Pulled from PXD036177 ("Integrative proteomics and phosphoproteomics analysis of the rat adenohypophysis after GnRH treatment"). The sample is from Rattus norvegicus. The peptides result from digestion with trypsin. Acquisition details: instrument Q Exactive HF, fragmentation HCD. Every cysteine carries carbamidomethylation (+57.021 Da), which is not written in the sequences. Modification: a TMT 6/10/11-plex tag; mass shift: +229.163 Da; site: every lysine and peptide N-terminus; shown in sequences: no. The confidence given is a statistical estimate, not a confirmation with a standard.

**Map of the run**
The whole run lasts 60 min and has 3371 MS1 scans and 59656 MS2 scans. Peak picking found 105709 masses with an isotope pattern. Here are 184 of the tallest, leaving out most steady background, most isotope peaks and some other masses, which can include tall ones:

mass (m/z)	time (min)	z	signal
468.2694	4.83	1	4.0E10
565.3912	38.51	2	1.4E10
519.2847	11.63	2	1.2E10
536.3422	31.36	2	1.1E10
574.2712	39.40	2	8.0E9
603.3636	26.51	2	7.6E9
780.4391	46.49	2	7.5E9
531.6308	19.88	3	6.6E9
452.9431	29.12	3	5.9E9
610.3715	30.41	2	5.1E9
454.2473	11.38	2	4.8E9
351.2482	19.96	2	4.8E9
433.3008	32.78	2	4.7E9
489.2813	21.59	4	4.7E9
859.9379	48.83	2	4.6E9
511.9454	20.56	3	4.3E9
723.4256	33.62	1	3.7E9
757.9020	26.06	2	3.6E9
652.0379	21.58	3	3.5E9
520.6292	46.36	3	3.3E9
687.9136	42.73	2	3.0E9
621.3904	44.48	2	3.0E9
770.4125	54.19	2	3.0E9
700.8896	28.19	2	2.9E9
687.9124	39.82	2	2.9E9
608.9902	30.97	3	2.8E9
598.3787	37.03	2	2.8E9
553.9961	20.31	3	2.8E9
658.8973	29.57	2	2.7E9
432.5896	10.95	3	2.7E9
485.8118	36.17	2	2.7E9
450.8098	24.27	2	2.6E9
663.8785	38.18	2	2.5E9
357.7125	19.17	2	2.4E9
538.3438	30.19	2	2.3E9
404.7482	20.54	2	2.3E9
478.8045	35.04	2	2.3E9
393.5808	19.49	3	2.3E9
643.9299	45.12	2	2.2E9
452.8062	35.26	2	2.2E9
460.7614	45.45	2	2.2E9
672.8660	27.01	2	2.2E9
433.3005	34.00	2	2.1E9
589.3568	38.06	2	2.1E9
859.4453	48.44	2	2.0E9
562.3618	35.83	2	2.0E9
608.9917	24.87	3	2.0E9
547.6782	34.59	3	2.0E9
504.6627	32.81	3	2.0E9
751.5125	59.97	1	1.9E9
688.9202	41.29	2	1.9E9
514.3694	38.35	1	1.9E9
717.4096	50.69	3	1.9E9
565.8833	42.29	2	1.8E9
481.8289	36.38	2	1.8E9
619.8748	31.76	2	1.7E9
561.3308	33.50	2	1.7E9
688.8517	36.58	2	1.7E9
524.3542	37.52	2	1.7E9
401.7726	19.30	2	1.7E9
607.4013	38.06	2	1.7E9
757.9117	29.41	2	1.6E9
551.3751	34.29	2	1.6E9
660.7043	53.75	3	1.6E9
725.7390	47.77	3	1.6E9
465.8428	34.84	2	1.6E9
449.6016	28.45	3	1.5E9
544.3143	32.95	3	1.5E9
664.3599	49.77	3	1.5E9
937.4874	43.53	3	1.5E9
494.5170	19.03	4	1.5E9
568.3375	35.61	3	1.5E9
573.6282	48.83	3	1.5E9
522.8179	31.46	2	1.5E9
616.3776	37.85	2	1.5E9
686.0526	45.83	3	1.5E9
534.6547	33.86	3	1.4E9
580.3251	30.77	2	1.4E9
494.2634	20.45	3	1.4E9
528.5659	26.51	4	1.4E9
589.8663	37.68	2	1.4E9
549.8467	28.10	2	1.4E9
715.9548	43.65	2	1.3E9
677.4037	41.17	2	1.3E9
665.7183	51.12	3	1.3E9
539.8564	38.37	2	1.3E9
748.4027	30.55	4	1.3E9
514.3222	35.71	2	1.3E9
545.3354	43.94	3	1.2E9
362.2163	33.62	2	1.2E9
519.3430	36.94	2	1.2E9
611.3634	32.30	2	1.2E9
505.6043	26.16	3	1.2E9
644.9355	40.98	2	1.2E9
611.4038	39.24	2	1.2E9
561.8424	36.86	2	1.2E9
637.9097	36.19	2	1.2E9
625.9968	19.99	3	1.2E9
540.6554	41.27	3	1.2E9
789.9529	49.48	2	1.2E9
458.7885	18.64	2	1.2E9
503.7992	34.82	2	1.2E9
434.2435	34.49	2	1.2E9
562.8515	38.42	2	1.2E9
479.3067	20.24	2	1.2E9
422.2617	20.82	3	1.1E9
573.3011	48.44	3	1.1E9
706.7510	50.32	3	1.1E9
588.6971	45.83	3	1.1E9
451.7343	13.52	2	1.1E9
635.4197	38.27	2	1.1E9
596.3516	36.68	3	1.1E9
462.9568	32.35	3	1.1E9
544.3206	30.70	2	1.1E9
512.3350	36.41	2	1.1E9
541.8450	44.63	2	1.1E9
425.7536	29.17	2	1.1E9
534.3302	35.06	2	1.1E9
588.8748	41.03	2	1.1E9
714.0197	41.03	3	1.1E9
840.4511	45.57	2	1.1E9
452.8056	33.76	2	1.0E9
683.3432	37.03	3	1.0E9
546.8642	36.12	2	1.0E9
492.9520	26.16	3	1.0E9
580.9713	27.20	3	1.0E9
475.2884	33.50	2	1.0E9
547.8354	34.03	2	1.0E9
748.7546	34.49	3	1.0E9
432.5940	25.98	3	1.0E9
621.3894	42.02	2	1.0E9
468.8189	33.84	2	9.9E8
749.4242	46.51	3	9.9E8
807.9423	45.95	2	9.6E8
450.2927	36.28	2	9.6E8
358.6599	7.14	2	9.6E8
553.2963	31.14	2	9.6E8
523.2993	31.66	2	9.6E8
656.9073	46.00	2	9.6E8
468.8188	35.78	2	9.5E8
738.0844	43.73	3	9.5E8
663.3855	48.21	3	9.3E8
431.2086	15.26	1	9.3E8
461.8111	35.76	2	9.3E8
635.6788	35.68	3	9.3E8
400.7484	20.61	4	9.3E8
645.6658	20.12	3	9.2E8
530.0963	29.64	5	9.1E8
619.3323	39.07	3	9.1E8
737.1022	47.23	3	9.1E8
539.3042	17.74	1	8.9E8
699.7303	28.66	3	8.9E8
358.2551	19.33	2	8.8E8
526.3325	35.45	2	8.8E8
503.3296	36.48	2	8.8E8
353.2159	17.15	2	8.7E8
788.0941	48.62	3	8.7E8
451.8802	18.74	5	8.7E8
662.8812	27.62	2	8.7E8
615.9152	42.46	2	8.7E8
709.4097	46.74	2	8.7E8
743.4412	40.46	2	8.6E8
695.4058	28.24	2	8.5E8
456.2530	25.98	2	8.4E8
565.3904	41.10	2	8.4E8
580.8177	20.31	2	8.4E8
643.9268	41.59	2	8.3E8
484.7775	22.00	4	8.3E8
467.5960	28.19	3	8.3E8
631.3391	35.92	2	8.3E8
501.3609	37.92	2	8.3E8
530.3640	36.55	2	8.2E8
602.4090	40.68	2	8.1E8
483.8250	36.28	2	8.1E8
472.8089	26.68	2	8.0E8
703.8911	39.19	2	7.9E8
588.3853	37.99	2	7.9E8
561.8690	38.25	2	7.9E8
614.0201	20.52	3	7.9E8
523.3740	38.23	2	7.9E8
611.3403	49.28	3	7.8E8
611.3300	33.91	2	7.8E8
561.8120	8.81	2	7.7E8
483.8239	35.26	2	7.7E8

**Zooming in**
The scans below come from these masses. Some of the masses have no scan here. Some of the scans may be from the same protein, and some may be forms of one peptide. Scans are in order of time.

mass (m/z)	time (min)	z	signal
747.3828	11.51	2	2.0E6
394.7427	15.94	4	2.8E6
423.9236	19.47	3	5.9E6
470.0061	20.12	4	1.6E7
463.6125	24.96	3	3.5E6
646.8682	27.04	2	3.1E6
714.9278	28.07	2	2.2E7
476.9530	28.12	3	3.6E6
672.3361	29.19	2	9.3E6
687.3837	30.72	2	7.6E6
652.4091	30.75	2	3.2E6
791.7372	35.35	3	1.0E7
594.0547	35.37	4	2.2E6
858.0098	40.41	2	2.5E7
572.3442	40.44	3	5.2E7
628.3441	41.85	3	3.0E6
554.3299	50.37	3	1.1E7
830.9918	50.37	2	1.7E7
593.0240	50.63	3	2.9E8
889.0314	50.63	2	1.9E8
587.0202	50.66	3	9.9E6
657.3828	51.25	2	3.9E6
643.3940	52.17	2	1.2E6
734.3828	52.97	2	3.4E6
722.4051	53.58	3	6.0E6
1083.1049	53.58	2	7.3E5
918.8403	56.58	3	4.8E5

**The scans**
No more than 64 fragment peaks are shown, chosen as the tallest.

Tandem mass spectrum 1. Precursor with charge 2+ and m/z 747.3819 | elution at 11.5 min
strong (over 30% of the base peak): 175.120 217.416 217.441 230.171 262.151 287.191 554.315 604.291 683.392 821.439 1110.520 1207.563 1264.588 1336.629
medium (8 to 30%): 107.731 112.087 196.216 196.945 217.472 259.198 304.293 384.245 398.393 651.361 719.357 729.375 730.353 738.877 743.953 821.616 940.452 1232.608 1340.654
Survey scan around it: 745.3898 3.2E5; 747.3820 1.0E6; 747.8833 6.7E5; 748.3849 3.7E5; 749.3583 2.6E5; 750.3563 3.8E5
Annotation: 175.120 -> y1, 262.151 -> y2, 730.353 -> y7, 940.452 -> y9, 1110.520 -> y11, 1207.563 -> y12, 604.291 -> y12^2, 287.191 -> b1, 384.245 -> b2, 554.315 -> b4, 651.361 -> b5, 821.439 -> b7, 1232.608 -> b11, 259.198 -> a1, 738.877 -> p-NH3^2, 112.087 -> imm. R-NH3, 230.171 -> tag ion
Candidate: GPP[Oxidation]GPP[Oxidation]GPQGESR, likely

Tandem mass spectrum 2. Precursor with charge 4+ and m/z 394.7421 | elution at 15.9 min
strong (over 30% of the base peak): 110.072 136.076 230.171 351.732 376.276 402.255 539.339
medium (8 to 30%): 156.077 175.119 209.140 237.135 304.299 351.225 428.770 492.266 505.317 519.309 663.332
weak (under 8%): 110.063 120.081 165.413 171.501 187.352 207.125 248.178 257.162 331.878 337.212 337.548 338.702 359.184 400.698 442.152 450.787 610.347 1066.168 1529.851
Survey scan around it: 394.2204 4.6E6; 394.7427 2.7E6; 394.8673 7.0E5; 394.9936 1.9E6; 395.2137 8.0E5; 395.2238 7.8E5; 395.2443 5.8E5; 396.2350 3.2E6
Annotation: 376.276 -> y1, 539.339 -> y2, 338.702 -> y3^2, 351.732 -> b2^2, 402.255 -> b3^2, 519.309 -> b5^2, 110.072 -> imm. H, 136.076 -> imm. Y, 230.171 -> tag ion
Candidate: KDTPHYK, near certain

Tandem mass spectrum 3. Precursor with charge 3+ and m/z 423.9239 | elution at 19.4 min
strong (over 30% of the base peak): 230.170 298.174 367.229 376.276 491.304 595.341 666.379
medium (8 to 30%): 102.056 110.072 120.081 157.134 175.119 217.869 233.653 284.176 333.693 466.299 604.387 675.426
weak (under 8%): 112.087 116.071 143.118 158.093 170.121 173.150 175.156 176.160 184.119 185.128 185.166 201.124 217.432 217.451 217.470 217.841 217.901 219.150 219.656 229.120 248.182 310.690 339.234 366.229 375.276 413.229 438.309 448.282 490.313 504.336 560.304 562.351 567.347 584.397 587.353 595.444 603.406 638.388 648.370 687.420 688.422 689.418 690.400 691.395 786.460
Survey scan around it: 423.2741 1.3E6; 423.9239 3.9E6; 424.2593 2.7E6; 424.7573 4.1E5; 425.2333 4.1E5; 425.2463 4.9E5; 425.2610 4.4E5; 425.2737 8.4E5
Annotation: 376.276 -> y1, 491.304 -> y2, 604.387 -> y3, 675.426 -> y4, 367.229 -> b1, 184.119 -> b1^2, 466.299 -> b2, 233.653 -> b2^2, 595.341 -> b3, 298.174 -> b3^2, 666.379 -> b4, 333.693 -> b4^2, 786.460 -> y5-H2O, 648.370 -> b4-H2O, 339.234 -> a1, 567.347 -> a3, 638.388 -> a4, 157.134 -> internal AI-CO, 185.128 -> internal AI, 201.124 -> internal VE-CO, 229.120 -> internal VE, 102.056 -> imm. E, 110.072 -> imm. H, 230.170 -> tag ion
Candidate: HVEAIDK, near certain

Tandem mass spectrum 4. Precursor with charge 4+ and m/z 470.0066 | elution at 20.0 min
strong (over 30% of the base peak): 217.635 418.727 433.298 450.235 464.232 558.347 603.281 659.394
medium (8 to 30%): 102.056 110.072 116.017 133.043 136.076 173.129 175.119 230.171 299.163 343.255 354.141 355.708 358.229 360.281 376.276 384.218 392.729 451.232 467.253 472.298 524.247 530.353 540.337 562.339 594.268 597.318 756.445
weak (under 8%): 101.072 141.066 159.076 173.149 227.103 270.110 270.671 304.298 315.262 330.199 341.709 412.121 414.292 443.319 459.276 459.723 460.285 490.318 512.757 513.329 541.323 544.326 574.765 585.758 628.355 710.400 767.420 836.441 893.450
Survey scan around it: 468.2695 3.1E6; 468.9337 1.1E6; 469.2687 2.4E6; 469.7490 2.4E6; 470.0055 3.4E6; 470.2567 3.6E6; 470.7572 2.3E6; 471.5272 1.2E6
Annotation: 376.276 -> y1, 433.298 -> y2, 562.339 -> y3, 659.394 -> y4, 330.199 -> y4^2, 756.445 -> y5, 597.318 -> b3, 299.163 -> b3^2, 710.400 -> b4, 355.708 -> b4^2, 767.420 -> b5, 384.218 -> b5^2, 464.232 -> b6^2, 512.757 -> b7^2, 544.326 -> y3-H2O, 102.056 -> imm. E, 110.072 -> imm. H, 133.043 -> imm. C(cam), 230.171 -> tag ion
Candidate: THEIGCPPPPEGK, near certain

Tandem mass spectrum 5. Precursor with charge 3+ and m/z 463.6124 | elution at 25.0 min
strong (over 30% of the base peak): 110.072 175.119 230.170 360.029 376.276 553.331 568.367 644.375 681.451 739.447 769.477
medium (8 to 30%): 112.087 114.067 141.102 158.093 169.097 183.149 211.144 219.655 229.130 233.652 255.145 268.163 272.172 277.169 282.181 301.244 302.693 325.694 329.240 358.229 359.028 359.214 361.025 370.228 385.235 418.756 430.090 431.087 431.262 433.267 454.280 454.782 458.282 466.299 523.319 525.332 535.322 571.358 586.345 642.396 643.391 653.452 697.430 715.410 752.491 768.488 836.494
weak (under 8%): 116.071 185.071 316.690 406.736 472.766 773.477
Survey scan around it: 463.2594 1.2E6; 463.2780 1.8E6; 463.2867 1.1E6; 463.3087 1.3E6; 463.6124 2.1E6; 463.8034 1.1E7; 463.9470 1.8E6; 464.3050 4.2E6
Annotation: 175.119 -> y1, 272.172 -> y2, 571.358 -> y5, 642.396 -> y6, 739.447 -> y7, 370.228 -> y7^2, 836.494 -> y8, 418.756 -> y8^2, 329.240 -> b1, 466.299 -> b2, 233.652 -> b2^2, 553.331 -> b3, 277.169 -> b3^2, 325.694 -> b4^2, 158.093 -> y1-NH3, 255.145 -> y2-NH3, 535.322 -> b3-H2O, 268.163 -> b3-H2O^2, 316.690 -> b4-H2O^2, 301.244 -> a1, 525.332 -> a3, 110.072 -> imm. H, 112.087 -> imm. R-NH3, 230.170 -> tag ion
Candidate: VHSPPASLVPR, near certain

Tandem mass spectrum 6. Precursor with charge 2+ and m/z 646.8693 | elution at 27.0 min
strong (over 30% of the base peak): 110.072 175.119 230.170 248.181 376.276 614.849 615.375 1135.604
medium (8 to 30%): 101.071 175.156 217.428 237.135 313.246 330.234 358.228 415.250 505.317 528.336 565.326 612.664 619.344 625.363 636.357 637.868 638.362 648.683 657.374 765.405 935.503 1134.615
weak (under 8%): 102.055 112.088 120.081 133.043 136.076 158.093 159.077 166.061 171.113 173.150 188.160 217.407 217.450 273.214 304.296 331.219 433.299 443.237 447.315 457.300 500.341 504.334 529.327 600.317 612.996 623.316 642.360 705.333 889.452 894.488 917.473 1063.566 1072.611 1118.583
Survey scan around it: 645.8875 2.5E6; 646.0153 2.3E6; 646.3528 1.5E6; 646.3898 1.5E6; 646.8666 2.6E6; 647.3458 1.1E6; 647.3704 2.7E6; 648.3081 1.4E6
Annotation: 376.276 -> y1, 505.317 -> y2, 636.357 -> y3, 765.405 -> y4, 935.503 -> y6, 358.228 -> b1, 415.250 -> b2, 528.336 -> b3, 657.374 -> b4, 330.234 -> a1, 500.341 -> a3, 637.868 -> p-H2O^2, 638.362 -> p-NH3^2, 101.071 -> imm. Q, 102.055 -> imm. E, 230.170 -> tag ion
Candidate: QGIEMEK, near certain

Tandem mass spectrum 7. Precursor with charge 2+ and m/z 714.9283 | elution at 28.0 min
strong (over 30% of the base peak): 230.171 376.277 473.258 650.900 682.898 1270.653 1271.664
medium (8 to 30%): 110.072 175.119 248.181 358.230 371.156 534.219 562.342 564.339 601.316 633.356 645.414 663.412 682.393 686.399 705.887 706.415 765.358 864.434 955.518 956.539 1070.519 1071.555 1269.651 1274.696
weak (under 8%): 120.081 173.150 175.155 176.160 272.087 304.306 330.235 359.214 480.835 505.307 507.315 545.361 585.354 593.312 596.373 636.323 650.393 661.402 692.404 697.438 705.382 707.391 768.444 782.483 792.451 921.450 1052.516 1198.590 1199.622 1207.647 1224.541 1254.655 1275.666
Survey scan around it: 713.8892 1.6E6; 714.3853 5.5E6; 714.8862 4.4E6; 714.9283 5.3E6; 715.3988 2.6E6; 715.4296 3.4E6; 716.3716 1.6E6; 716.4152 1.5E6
Annotation: 376.277 -> y1, 562.342 -> y3, 661.402 -> y4, 359.214 -> b1, 473.258 -> b2, 768.444 -> b5, 706.415 -> p-NH3^2, 230.171 -> tag ion
Candidate: ENPVVVGEK, very likely
Probable second peptide in the scan: QDYEVGMK [z=2] - 507.315 -> y2, 564.339 -> y3, 636.323 -> b3, 663.412 -> y4, 792.451 -> y5, 864.434 -> b5, 921.450 -> b6, 955.518 -> y6

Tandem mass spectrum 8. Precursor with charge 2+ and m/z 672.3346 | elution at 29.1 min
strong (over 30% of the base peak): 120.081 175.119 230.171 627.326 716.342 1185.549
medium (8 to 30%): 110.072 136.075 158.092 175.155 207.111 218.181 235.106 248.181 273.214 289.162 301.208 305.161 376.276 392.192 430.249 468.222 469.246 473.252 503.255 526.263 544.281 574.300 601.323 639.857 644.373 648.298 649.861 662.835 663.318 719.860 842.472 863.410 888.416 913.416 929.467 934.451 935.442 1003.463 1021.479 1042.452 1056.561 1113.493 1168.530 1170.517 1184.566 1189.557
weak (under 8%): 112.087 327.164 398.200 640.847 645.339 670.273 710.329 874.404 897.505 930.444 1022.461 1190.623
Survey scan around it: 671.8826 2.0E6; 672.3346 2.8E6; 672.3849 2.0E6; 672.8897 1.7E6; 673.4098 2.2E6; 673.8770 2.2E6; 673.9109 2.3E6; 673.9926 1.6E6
Annotation: 175.119 -> y1, 627.326 -> y5, 913.416 -> y8, 1042.452 -> y9, 301.208 -> b1, 430.249 -> b2, 716.342 -> b5, 863.410 -> b6, 934.451 -> b7, 1021.479 -> b8, 158.092 -> y1-NH3, 305.161 -> y2-NH3, 392.192 -> y3-NH3, 1003.463 -> b8-H2O, 273.214 -> a1, 662.835 -> p-H2O^2, 663.318 -> p-NH3^2, 207.111 -> internal SF-CO, 235.106 -> internal SF, 112.087 -> imm. R-NH3, 120.081 -> imm. F, 230.171 -> tag ion
Candidate: AENGDFASFR selected as M+1, near certain

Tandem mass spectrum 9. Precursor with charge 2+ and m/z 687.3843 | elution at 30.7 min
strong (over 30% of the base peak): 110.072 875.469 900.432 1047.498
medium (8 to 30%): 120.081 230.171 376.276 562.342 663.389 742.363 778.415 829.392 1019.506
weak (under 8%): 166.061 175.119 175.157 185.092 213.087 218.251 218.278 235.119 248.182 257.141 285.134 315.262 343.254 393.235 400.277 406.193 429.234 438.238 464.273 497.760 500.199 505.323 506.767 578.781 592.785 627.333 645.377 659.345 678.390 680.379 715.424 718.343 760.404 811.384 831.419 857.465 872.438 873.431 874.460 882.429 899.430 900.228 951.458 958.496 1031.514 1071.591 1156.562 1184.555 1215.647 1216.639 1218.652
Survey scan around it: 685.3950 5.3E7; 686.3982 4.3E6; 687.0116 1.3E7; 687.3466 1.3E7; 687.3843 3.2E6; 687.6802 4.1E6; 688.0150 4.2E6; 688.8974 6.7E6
Annotation: 175.119 -> y1, 659.345 -> y5, 1031.514 -> y9, 343.254 -> b1, 400.277 -> b2, 715.424 -> b5, 958.496 -> b7, 1071.591 -> b8, 315.262 -> a1, 230.171 -> tag ion
Candidate: LGLSDNEIQR, very likely

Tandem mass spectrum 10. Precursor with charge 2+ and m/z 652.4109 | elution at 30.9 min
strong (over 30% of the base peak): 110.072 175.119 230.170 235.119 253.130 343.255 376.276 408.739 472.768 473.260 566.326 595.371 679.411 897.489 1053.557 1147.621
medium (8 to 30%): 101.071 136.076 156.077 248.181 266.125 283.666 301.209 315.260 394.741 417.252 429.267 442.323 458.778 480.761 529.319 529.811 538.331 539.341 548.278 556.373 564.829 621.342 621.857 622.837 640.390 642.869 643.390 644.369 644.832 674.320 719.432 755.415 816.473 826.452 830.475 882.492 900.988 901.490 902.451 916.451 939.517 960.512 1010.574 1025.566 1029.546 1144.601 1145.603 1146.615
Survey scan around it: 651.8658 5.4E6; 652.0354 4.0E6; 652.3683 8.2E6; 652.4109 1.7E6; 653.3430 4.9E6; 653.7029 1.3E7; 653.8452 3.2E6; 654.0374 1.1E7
Annotation: nothing assigned
Candidate: no peptide assigned
Part of the spectrum fits: AQHLHQLAADTYK [z=3] - 376.276 -> y1, 429.267 -> b2, 539.341 -> y2, 566.326 -> b3, 640.390 -> y3, 679.411 -> b4, 755.415 -> y4, 816.473 -> b5, 826.452 -> y5, 897.489 -> y6, 1010.574 -> y7

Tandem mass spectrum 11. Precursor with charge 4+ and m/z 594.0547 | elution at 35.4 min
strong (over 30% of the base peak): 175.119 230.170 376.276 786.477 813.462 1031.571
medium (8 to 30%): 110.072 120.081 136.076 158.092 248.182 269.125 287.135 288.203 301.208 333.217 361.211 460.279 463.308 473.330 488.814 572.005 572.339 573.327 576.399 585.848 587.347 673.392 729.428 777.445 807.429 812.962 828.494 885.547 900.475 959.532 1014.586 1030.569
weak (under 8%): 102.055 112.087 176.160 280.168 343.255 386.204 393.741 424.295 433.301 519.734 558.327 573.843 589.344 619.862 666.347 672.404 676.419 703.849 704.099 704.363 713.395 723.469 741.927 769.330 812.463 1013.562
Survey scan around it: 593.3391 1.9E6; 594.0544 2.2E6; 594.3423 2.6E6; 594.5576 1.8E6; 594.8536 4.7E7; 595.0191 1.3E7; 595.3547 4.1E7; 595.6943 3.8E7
Annotation: 376.276 -> y1, 463.308 -> y2, 576.399 -> y3, 723.469 -> y4, 666.347 -> b5, 519.734 -> b8^2, 769.330 -> b13^2, 102.055 -> imm. E, 110.072 -> imm. H, 120.081 -> imm. F, 230.170 -> tag ion
Candidate: GHAGNPCDPTDEGIFISK, very likely

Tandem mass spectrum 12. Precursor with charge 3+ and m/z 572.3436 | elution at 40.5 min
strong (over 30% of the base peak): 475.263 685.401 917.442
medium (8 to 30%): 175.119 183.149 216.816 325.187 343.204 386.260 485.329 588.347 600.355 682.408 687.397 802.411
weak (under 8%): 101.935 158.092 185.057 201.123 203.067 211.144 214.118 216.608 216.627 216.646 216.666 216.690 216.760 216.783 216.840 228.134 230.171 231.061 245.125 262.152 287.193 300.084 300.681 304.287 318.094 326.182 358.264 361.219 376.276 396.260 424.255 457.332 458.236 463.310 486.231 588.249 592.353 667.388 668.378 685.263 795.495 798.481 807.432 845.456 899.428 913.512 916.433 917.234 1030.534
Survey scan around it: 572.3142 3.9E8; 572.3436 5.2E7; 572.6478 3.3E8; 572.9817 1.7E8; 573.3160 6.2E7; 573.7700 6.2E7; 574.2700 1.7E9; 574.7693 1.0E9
Annotation: 376.276 -> y1, 463.310 -> y2, 592.353 -> y3, 807.432 -> y5, 682.408 -> b5, 795.495 -> b6, 358.264 -> y1-H2O, 230.171 -> tag ion
Candidate: VPAANILSQESK, very likely

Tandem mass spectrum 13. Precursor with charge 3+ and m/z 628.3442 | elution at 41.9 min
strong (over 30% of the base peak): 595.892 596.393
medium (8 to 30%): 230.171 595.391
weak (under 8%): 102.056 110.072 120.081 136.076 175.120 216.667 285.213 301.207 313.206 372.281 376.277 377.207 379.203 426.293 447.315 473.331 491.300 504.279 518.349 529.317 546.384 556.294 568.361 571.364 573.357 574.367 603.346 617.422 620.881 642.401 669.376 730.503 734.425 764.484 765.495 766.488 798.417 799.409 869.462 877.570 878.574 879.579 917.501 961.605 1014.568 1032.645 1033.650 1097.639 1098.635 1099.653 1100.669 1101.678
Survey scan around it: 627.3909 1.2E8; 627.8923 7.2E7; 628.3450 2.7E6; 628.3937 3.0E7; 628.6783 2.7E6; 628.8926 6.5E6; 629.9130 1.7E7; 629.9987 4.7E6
Annotation: 175.120 -> y1, 504.279 -> y4, 603.346 -> y5, 917.501 -> y8, 1014.568 -> y9, 556.294 -> b4, 669.376 -> b5, 798.417 -> b6, 869.462 -> b7, 102.056 -> imm. E, 230.171 -> tag ion
Candidate: GPGDLEAPSNLVISER, very likely
Probable second peptide in the scan: M[Oxidation]IFAGIK [z=2] - 376.277 -> y1, 546.384 -> y3, 617.422 -> y4, 764.484 -> y5, 877.570 -> y6

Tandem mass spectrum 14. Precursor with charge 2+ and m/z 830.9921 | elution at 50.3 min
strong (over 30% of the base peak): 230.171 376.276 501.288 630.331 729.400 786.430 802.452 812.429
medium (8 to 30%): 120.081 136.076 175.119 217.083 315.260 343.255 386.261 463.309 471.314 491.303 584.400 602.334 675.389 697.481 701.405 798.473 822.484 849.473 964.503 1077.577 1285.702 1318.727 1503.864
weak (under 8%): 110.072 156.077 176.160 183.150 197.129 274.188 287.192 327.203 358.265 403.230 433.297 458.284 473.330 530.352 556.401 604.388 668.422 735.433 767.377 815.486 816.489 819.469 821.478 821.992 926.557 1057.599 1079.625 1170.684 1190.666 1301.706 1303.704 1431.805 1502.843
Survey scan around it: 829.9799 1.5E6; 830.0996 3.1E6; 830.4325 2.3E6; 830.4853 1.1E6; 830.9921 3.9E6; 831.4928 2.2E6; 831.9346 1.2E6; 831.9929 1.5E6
Annotation: 376.276 -> y1, 491.303 -> y2, 604.388 -> y3, 735.433 -> y4, 849.473 -> y5, 964.503 -> y6, 1077.577 -> y7, 1190.666 -> y8, 1318.727 -> y9, 343.255 -> b1, 471.314 -> b2, 584.400 -> b3, 697.481 -> b4, 926.557 -> b6, 1057.599 -> b7, 1170.684 -> b8, 1285.702 -> b9, 358.265 -> y1-H2O, 1301.706 -> y9-NH3, 315.260 -> a1, 556.401 -> a3, 821.992 -> p-H2O^2, 822.484 -> p-NH3^2, 230.171 -> tag ion
Candidate: IQLIN[Deamidated]NMLDK, near certain

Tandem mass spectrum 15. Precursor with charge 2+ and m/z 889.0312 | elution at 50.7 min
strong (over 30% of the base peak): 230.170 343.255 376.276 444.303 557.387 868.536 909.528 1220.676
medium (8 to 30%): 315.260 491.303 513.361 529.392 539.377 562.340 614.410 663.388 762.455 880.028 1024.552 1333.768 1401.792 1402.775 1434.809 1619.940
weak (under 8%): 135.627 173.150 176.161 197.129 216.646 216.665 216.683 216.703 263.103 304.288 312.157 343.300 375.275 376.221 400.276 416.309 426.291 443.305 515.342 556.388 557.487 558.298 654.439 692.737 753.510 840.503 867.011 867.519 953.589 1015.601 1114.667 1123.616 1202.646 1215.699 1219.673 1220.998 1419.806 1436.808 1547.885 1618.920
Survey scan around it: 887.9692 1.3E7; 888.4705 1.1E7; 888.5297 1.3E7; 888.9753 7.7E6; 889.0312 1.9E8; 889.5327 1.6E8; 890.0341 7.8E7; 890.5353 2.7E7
Annotation: 376.276 -> y1, 491.303 -> y2, 562.340 -> y3, 663.388 -> y4, 762.455 -> y5, 909.528 -> y6, 1024.552 -> y7, 1123.616 -> y8, 1220.676 -> y9, 1333.768 -> y10, 1434.809 -> y11, 343.255 -> b1, 444.303 -> b2, 557.387 -> b3, 654.439 -> b4, 753.510 -> b5, 868.536 -> b6, 1015.601 -> b7, 1114.667 -> b8, 1401.792 -> b11, 426.291 -> b2-H2O, 539.377 -> b3-H2O, 315.260 -> a1, 416.309 -> a2, 529.392 -> a3, 880.028 -> p-H2O^2, 197.129 -> internal PV, 263.103 -> internal DF, 312.157 -> internal PVD, 230.170 -> tag ion
Candidate: ITLPVDFVTADK, near certain

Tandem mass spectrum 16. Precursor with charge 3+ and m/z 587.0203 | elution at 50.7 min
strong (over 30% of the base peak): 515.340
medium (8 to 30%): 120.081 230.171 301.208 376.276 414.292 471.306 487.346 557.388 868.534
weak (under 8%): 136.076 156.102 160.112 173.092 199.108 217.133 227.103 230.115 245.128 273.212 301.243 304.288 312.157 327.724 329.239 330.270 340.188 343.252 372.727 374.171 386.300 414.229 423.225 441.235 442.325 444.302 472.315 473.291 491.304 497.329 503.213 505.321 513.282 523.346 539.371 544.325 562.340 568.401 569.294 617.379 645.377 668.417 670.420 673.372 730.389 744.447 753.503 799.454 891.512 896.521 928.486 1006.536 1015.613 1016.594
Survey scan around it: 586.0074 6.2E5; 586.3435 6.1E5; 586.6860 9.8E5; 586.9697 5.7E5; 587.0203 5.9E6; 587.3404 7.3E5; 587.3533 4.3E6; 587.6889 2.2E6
Relative to scan 15, the neutral mass is about 18.01 Da lighter. Recurring here: scan 15's b2, b3, b5, b6, b7, y1, y2 and y3. Shifted by that mass: that scan's y4 to 645.377, y5 to 744.447, y6 to 891.512, y7 to 1006.536.
Annotation: 376.276 -> y1, 491.304 -> y2, 562.340 -> y3, 645.377 -> y4, 744.447 -> y5, 372.727 -> y5^2, 891.512 -> y6, 1006.536 -> y7, 343.252 -> b1, 444.302 -> b2, 557.388 -> b3, 753.503 -> b5, 868.534 -> b6, 1015.613 -> b7, 473.291 -> y2-H2O, 544.325 -> y3-H2O, 539.371 -> b3-H2O, 312.157 -> internal PVD, 120.081 -> imm. F, 230.171 -> tag ion
Candidate: ITLPVDFVT[Dehydrated]ADK, very likely

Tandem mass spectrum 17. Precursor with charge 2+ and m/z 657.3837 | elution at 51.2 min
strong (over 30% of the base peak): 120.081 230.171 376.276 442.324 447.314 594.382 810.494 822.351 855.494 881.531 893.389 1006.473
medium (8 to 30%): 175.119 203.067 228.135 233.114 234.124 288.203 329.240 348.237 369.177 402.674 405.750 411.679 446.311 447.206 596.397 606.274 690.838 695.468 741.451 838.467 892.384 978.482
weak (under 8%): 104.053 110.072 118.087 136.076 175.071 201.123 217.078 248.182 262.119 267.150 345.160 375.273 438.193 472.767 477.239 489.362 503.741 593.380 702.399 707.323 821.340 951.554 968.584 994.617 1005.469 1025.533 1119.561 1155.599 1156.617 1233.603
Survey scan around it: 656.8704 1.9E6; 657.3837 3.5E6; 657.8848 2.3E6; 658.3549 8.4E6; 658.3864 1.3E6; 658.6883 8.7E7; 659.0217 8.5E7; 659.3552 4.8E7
Annotation: 118.087 -> y1, 233.114 -> y2, 329.240 -> b1, 442.324 -> b2, 596.397 -> b4, 695.468 -> b5, 810.494 -> b6, 881.531 -> b7, 994.617 -> b8, 230.171 -> tag ion
Candidate: VLPGVDALSN[Deamidated]V, near certain

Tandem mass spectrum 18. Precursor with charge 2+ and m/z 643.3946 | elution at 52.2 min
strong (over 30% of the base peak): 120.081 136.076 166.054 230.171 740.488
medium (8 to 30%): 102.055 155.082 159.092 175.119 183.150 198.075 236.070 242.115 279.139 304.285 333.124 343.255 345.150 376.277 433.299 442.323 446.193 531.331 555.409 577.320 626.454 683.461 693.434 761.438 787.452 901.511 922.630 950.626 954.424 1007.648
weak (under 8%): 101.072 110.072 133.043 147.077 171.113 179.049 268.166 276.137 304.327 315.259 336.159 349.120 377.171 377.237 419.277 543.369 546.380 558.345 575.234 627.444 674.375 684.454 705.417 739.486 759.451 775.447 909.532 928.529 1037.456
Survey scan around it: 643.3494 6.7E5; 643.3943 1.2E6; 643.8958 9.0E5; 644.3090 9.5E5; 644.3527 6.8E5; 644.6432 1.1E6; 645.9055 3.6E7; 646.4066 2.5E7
Annotation: 166.054 -> y1, 279.139 -> y2, 336.159 -> y3, 343.255 -> b1, 442.323 -> b2, 555.409 -> b3, 683.461 -> b5, 740.488 -> b6, 950.626 -> b8, 1007.648 -> b9, 102.055 -> y1-CH4SO, 315.259 -> a1, 922.630 -> a8, 268.166 -> internal GPL, 230.171 -> tag ion
Candidate: LVLAGGPLGIM[Oxidation], near certain

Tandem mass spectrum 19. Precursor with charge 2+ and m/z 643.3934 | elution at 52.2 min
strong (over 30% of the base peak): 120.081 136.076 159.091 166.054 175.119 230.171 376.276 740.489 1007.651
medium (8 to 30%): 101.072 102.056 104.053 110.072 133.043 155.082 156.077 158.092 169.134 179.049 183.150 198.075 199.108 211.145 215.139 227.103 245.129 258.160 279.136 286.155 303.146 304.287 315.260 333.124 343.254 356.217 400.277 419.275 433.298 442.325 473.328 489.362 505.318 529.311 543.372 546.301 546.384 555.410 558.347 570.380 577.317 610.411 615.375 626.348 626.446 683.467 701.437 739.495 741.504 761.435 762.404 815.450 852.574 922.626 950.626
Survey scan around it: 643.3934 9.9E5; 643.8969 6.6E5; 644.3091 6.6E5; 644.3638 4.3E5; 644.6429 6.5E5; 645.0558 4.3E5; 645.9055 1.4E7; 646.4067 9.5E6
Same precursor as scan 18 and at about the same time. Shared peaks include that scan's b2, b3, b5, b6, b8, b9, y1 and y2.
Annotation: 166.054 -> y1, 279.136 -> y2, 546.301 -> y5, 343.254 -> b1, 442.325 -> b2, 555.410 -> b3, 626.446 -> b4, 683.467 -> b5, 740.489 -> b6, 950.626 -> b8, 1007.651 -> b9, 102.056 -> y1-CH4SO, 215.139 -> y2-CH4SO, 315.260 -> a1, 922.626 -> a8, 104.053 -> imm. M, 230.171 -> tag ion
Candidate: LVLAGGPLGIM[Oxidation], near certain

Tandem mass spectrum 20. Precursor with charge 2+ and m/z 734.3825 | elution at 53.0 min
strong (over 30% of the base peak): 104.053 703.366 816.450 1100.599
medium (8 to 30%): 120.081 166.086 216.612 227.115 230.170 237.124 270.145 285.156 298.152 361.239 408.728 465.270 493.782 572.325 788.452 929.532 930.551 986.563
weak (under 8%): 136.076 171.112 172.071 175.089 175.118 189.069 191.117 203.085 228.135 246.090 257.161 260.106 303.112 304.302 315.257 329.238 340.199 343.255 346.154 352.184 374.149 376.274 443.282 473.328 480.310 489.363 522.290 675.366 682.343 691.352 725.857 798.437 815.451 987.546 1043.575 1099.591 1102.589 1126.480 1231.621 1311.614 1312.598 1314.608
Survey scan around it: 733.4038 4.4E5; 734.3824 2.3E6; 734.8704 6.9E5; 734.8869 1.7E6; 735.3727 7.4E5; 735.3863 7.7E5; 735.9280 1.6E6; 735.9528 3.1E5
Annotation: 166.086 -> y1, 237.124 -> y2, 329.238 -> b1, 443.282 -> b2, 572.325 -> b3, 703.366 -> b4, 816.450 -> b5, 929.532 -> b6, 986.563 -> b7, 1043.575 -> b8, 1100.599 -> b9, 798.437 -> b5-H2O, 675.366 -> a4, 788.452 -> a5, 171.112 -> internal IG, 172.071 -> internal GGG, 175.089 -> internal MA-CO, 189.069 -> internal GM, 203.085 -> internal MA, 228.135 -> internal IGG, 246.090 -> internal GGM, 260.106 -> internal GMA, 285.156 -> internal IGGG, 303.112 -> internal GGGM, 104.053 -> imm. M, 120.081 -> imm. F, 230.170 -> tag ion
Candidate: VNEMIIGGGMAF, near certain

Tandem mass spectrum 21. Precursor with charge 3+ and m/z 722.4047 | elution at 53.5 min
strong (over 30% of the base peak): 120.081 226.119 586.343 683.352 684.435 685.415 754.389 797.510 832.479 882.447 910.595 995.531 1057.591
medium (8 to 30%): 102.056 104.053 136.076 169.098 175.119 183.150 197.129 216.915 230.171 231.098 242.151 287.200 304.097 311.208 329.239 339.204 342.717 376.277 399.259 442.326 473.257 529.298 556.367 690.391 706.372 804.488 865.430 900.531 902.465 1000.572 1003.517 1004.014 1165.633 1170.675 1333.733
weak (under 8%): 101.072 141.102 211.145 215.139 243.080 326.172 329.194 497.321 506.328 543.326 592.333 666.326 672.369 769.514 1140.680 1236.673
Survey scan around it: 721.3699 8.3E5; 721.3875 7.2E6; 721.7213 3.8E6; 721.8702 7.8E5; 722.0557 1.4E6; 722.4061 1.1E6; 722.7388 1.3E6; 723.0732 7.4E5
Annotation: 175.119 -> y1, 683.352 -> y5, 754.389 -> y6, 882.447 -> y7, 995.531 -> y8, 1165.633 -> y10, 1236.673 -> y11, 1333.733 -> y12, 473.257 -> b2, 586.343 -> b3, 685.415 -> b4, 832.479 -> b5, 1000.572 -> b7, 1057.591 -> b8, 1170.675 -> b9, 666.326 -> y5-NH3, 865.430 -> y7-NH3, 804.488 -> a5, 141.102 -> internal PA-CO, 169.098 -> internal PA, 226.119 -> internal PAG, 242.151 -> internal LQ, 339.204 -> internal PAGI, 101.072 -> imm. Q, 102.056 -> imm. E, 120.081 -> imm. F, 136.076 -> imm. Y, 230.171 -> tag ion
Candidate: NEIVFPAGILQAPFYTR, near certain

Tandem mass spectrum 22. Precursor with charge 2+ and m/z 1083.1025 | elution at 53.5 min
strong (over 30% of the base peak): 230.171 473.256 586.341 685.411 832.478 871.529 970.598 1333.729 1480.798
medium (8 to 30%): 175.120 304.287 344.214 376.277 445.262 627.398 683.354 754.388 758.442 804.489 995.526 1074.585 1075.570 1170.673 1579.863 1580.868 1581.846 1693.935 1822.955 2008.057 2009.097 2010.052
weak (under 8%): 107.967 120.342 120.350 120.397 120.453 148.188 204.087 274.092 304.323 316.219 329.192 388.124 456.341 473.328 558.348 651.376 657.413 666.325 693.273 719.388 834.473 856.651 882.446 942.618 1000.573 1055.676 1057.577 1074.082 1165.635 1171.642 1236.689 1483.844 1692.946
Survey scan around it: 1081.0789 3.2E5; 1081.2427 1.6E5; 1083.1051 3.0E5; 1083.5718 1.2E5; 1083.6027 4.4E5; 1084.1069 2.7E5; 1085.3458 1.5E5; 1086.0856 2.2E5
Same neutral mass as scan 21, at another charge and at about the same time. The peaks in common include scan 21's y1, y5, y6, y7, y8, y10, y11 and y12.
Annotation: 175.120 -> y1, 683.354 -> y5, 754.388 -> y6, 882.446 -> y7, 995.526 -> y8, 1165.635 -> y10, 1236.689 -> y11, 1333.729 -> y12, 1480.798 -> y13, 1579.863 -> y14, 1692.946 -> y15, 344.214 -> b1, 473.256 -> b2, 586.341 -> b3, 685.411 -> b4, 832.478 -> b5, 1000.573 -> b7, 1057.577 -> b8, 1170.673 -> b9, 666.325 -> y5-NH3, 316.219 -> a1, 445.262 -> a2, 558.348 -> a3, 657.413 -> a4, 804.489 -> a5, 1074.082 -> p-H2O^2, 1074.585 -> p-NH3^2, 230.171 -> tag ion, 1580.868 -> y14 M+1, 1693.935 -> y15 M+1
Candidate: NEIVFPAGILQAPFYTR, near certain

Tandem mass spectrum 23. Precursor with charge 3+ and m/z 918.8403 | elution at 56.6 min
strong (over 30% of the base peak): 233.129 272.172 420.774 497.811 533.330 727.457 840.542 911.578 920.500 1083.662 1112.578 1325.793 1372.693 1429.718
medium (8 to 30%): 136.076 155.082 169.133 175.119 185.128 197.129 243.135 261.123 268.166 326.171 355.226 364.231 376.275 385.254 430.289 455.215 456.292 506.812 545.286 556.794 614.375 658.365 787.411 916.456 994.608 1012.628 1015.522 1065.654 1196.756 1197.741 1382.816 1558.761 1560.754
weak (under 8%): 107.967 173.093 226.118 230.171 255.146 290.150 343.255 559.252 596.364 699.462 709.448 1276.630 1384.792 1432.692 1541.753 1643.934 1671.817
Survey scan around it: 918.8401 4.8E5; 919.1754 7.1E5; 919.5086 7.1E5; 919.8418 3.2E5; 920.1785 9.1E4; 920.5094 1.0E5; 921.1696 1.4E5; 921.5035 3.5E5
Annotation: 175.119 -> y1, 272.172 -> y2, 385.254 -> y3, 545.286 -> y4, 658.365 -> y5, 787.411 -> y6, 916.456 -> y7, 1015.522 -> y8, 1112.578 -> y9, 556.794 -> y9^2, 1372.693 -> y11, 1429.718 -> y12, 1558.761 -> y13, 343.255 -> b1, 430.289 -> b2, 614.375 -> b4, 727.457 -> b5, 840.542 -> b6, 911.578 -> b7, 1012.628 -> b8, 1083.662 -> b9, 1196.756 -> b10, 1325.793 -> b11, 1382.816 -> b12, 255.146 -> y2-NH3, 596.364 -> b4-H2O, 709.448 -> b5-H2O, 994.608 -> b8-H2O, 1065.654 -> b9-H2O, 699.462 -> a5, 155.082 -> internal GP, 169.133 -> internal PV-CO, 173.093 -> internal AT, 185.128 -> internal LA, 197.129 -> internal PV, 233.129 -> internal PY-CO, 243.135 -> internal LE, 261.123 -> internal PY, 326.171 -> internal PVE, 455.215 -> internal PVEE, 136.076 -> imm. Y, 230.171 -> tag ion
Candidate: LSPSLLATALEGPYPVEEICLPR, near certain

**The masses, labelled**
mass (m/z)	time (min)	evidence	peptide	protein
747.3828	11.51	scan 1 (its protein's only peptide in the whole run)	GPP[Oxidation]GPP[Oxidation]GPQGESR (uncertain)	Col12a1, if the peptide is right (rests on one peptide)
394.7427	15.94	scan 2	KDTPHYK	Scrib
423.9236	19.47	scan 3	HVEAIDK	a variant or close relative of Scrib
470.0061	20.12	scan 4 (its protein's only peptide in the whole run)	THEIGCPPPPEGK	Hrg (rests on one peptide)
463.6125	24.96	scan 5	VHSPPASLVPR	Mcmbp
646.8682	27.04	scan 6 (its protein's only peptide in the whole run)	QGIEMEK	Ferry3 (rests on one peptide)
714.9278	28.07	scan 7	ENPVVVGEK	Zfand6
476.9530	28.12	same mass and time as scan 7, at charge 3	ENPVVVGEK	Zfand6
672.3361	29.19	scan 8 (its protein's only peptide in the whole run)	AENGDFASFR selected as M+1	Hrg (rests on one peptide)
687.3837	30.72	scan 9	LGLSDNEIQR	Scrib
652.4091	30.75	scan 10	unknown	-
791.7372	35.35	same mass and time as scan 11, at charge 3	GHAGNPCDPTDEGIFISK	Scrib
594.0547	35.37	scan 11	GHAGNPCDPTDEGIFISK	Scrib
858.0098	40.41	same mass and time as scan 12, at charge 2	VPAANILSQESK	Ivd
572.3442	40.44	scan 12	VPAANILSQESK	Ivd
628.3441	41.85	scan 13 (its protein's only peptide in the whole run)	GPGDLEAPSNLVISER	Col12a1 (rests on one peptide)
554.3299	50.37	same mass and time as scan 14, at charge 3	IQLIN[Deamidated]NMLDK	Pgk1
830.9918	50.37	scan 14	IQLIN[Deamidated]NMLDK	Pgk1
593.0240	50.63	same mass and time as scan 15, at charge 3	ITLPVDFVTADK	Pgk1
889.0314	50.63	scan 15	ITLPVDFVTADK	Pgk1
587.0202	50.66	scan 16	ITLPVDFVT[Dehydrated]ADK	Pgk1
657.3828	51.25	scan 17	VLPGVDALSN[Deamidated]V	Pgk1
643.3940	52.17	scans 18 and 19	LVLAGGPLGIM[Oxidation]	Ivd
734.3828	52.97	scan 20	VNEMIIGGGMAF	Pgk1
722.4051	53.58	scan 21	NEIVFPAGILQAPFYTR	Ece1
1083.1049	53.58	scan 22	NEIVFPAGILQAPFYTR	Ece1
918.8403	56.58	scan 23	LSPSLLATALEGPYPVEEICLPR	Scrib

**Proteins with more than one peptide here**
- Scans 2, 3, 9, 11 and 23: 5 peptides of Scribble planar cell polarity protein (Scrib, A0ABK0LKA1) or of its close relatives.
- Scans 4 and 8: 2 peptides of Histidine-rich glycoprotein (Hrg, Q99PS8). These scans cover residues 165-174 and 283-295 of its 525 residues.
- Scans 12, 18 and 19: 2 peptides of Isovaleryl-CoA dehydrogenase, mitochondrial (Ivd, P12007). These scans cover residues 261-272 and 286-296 of its 424 residues.
- Scans 14, 15, 16, 17 and 20: 4 peptides of Phosphoglycerate kinase 1 (Pgk1, P16617). These scans cover residues 221-242, 280-291 and 407-417 of its 417 residues.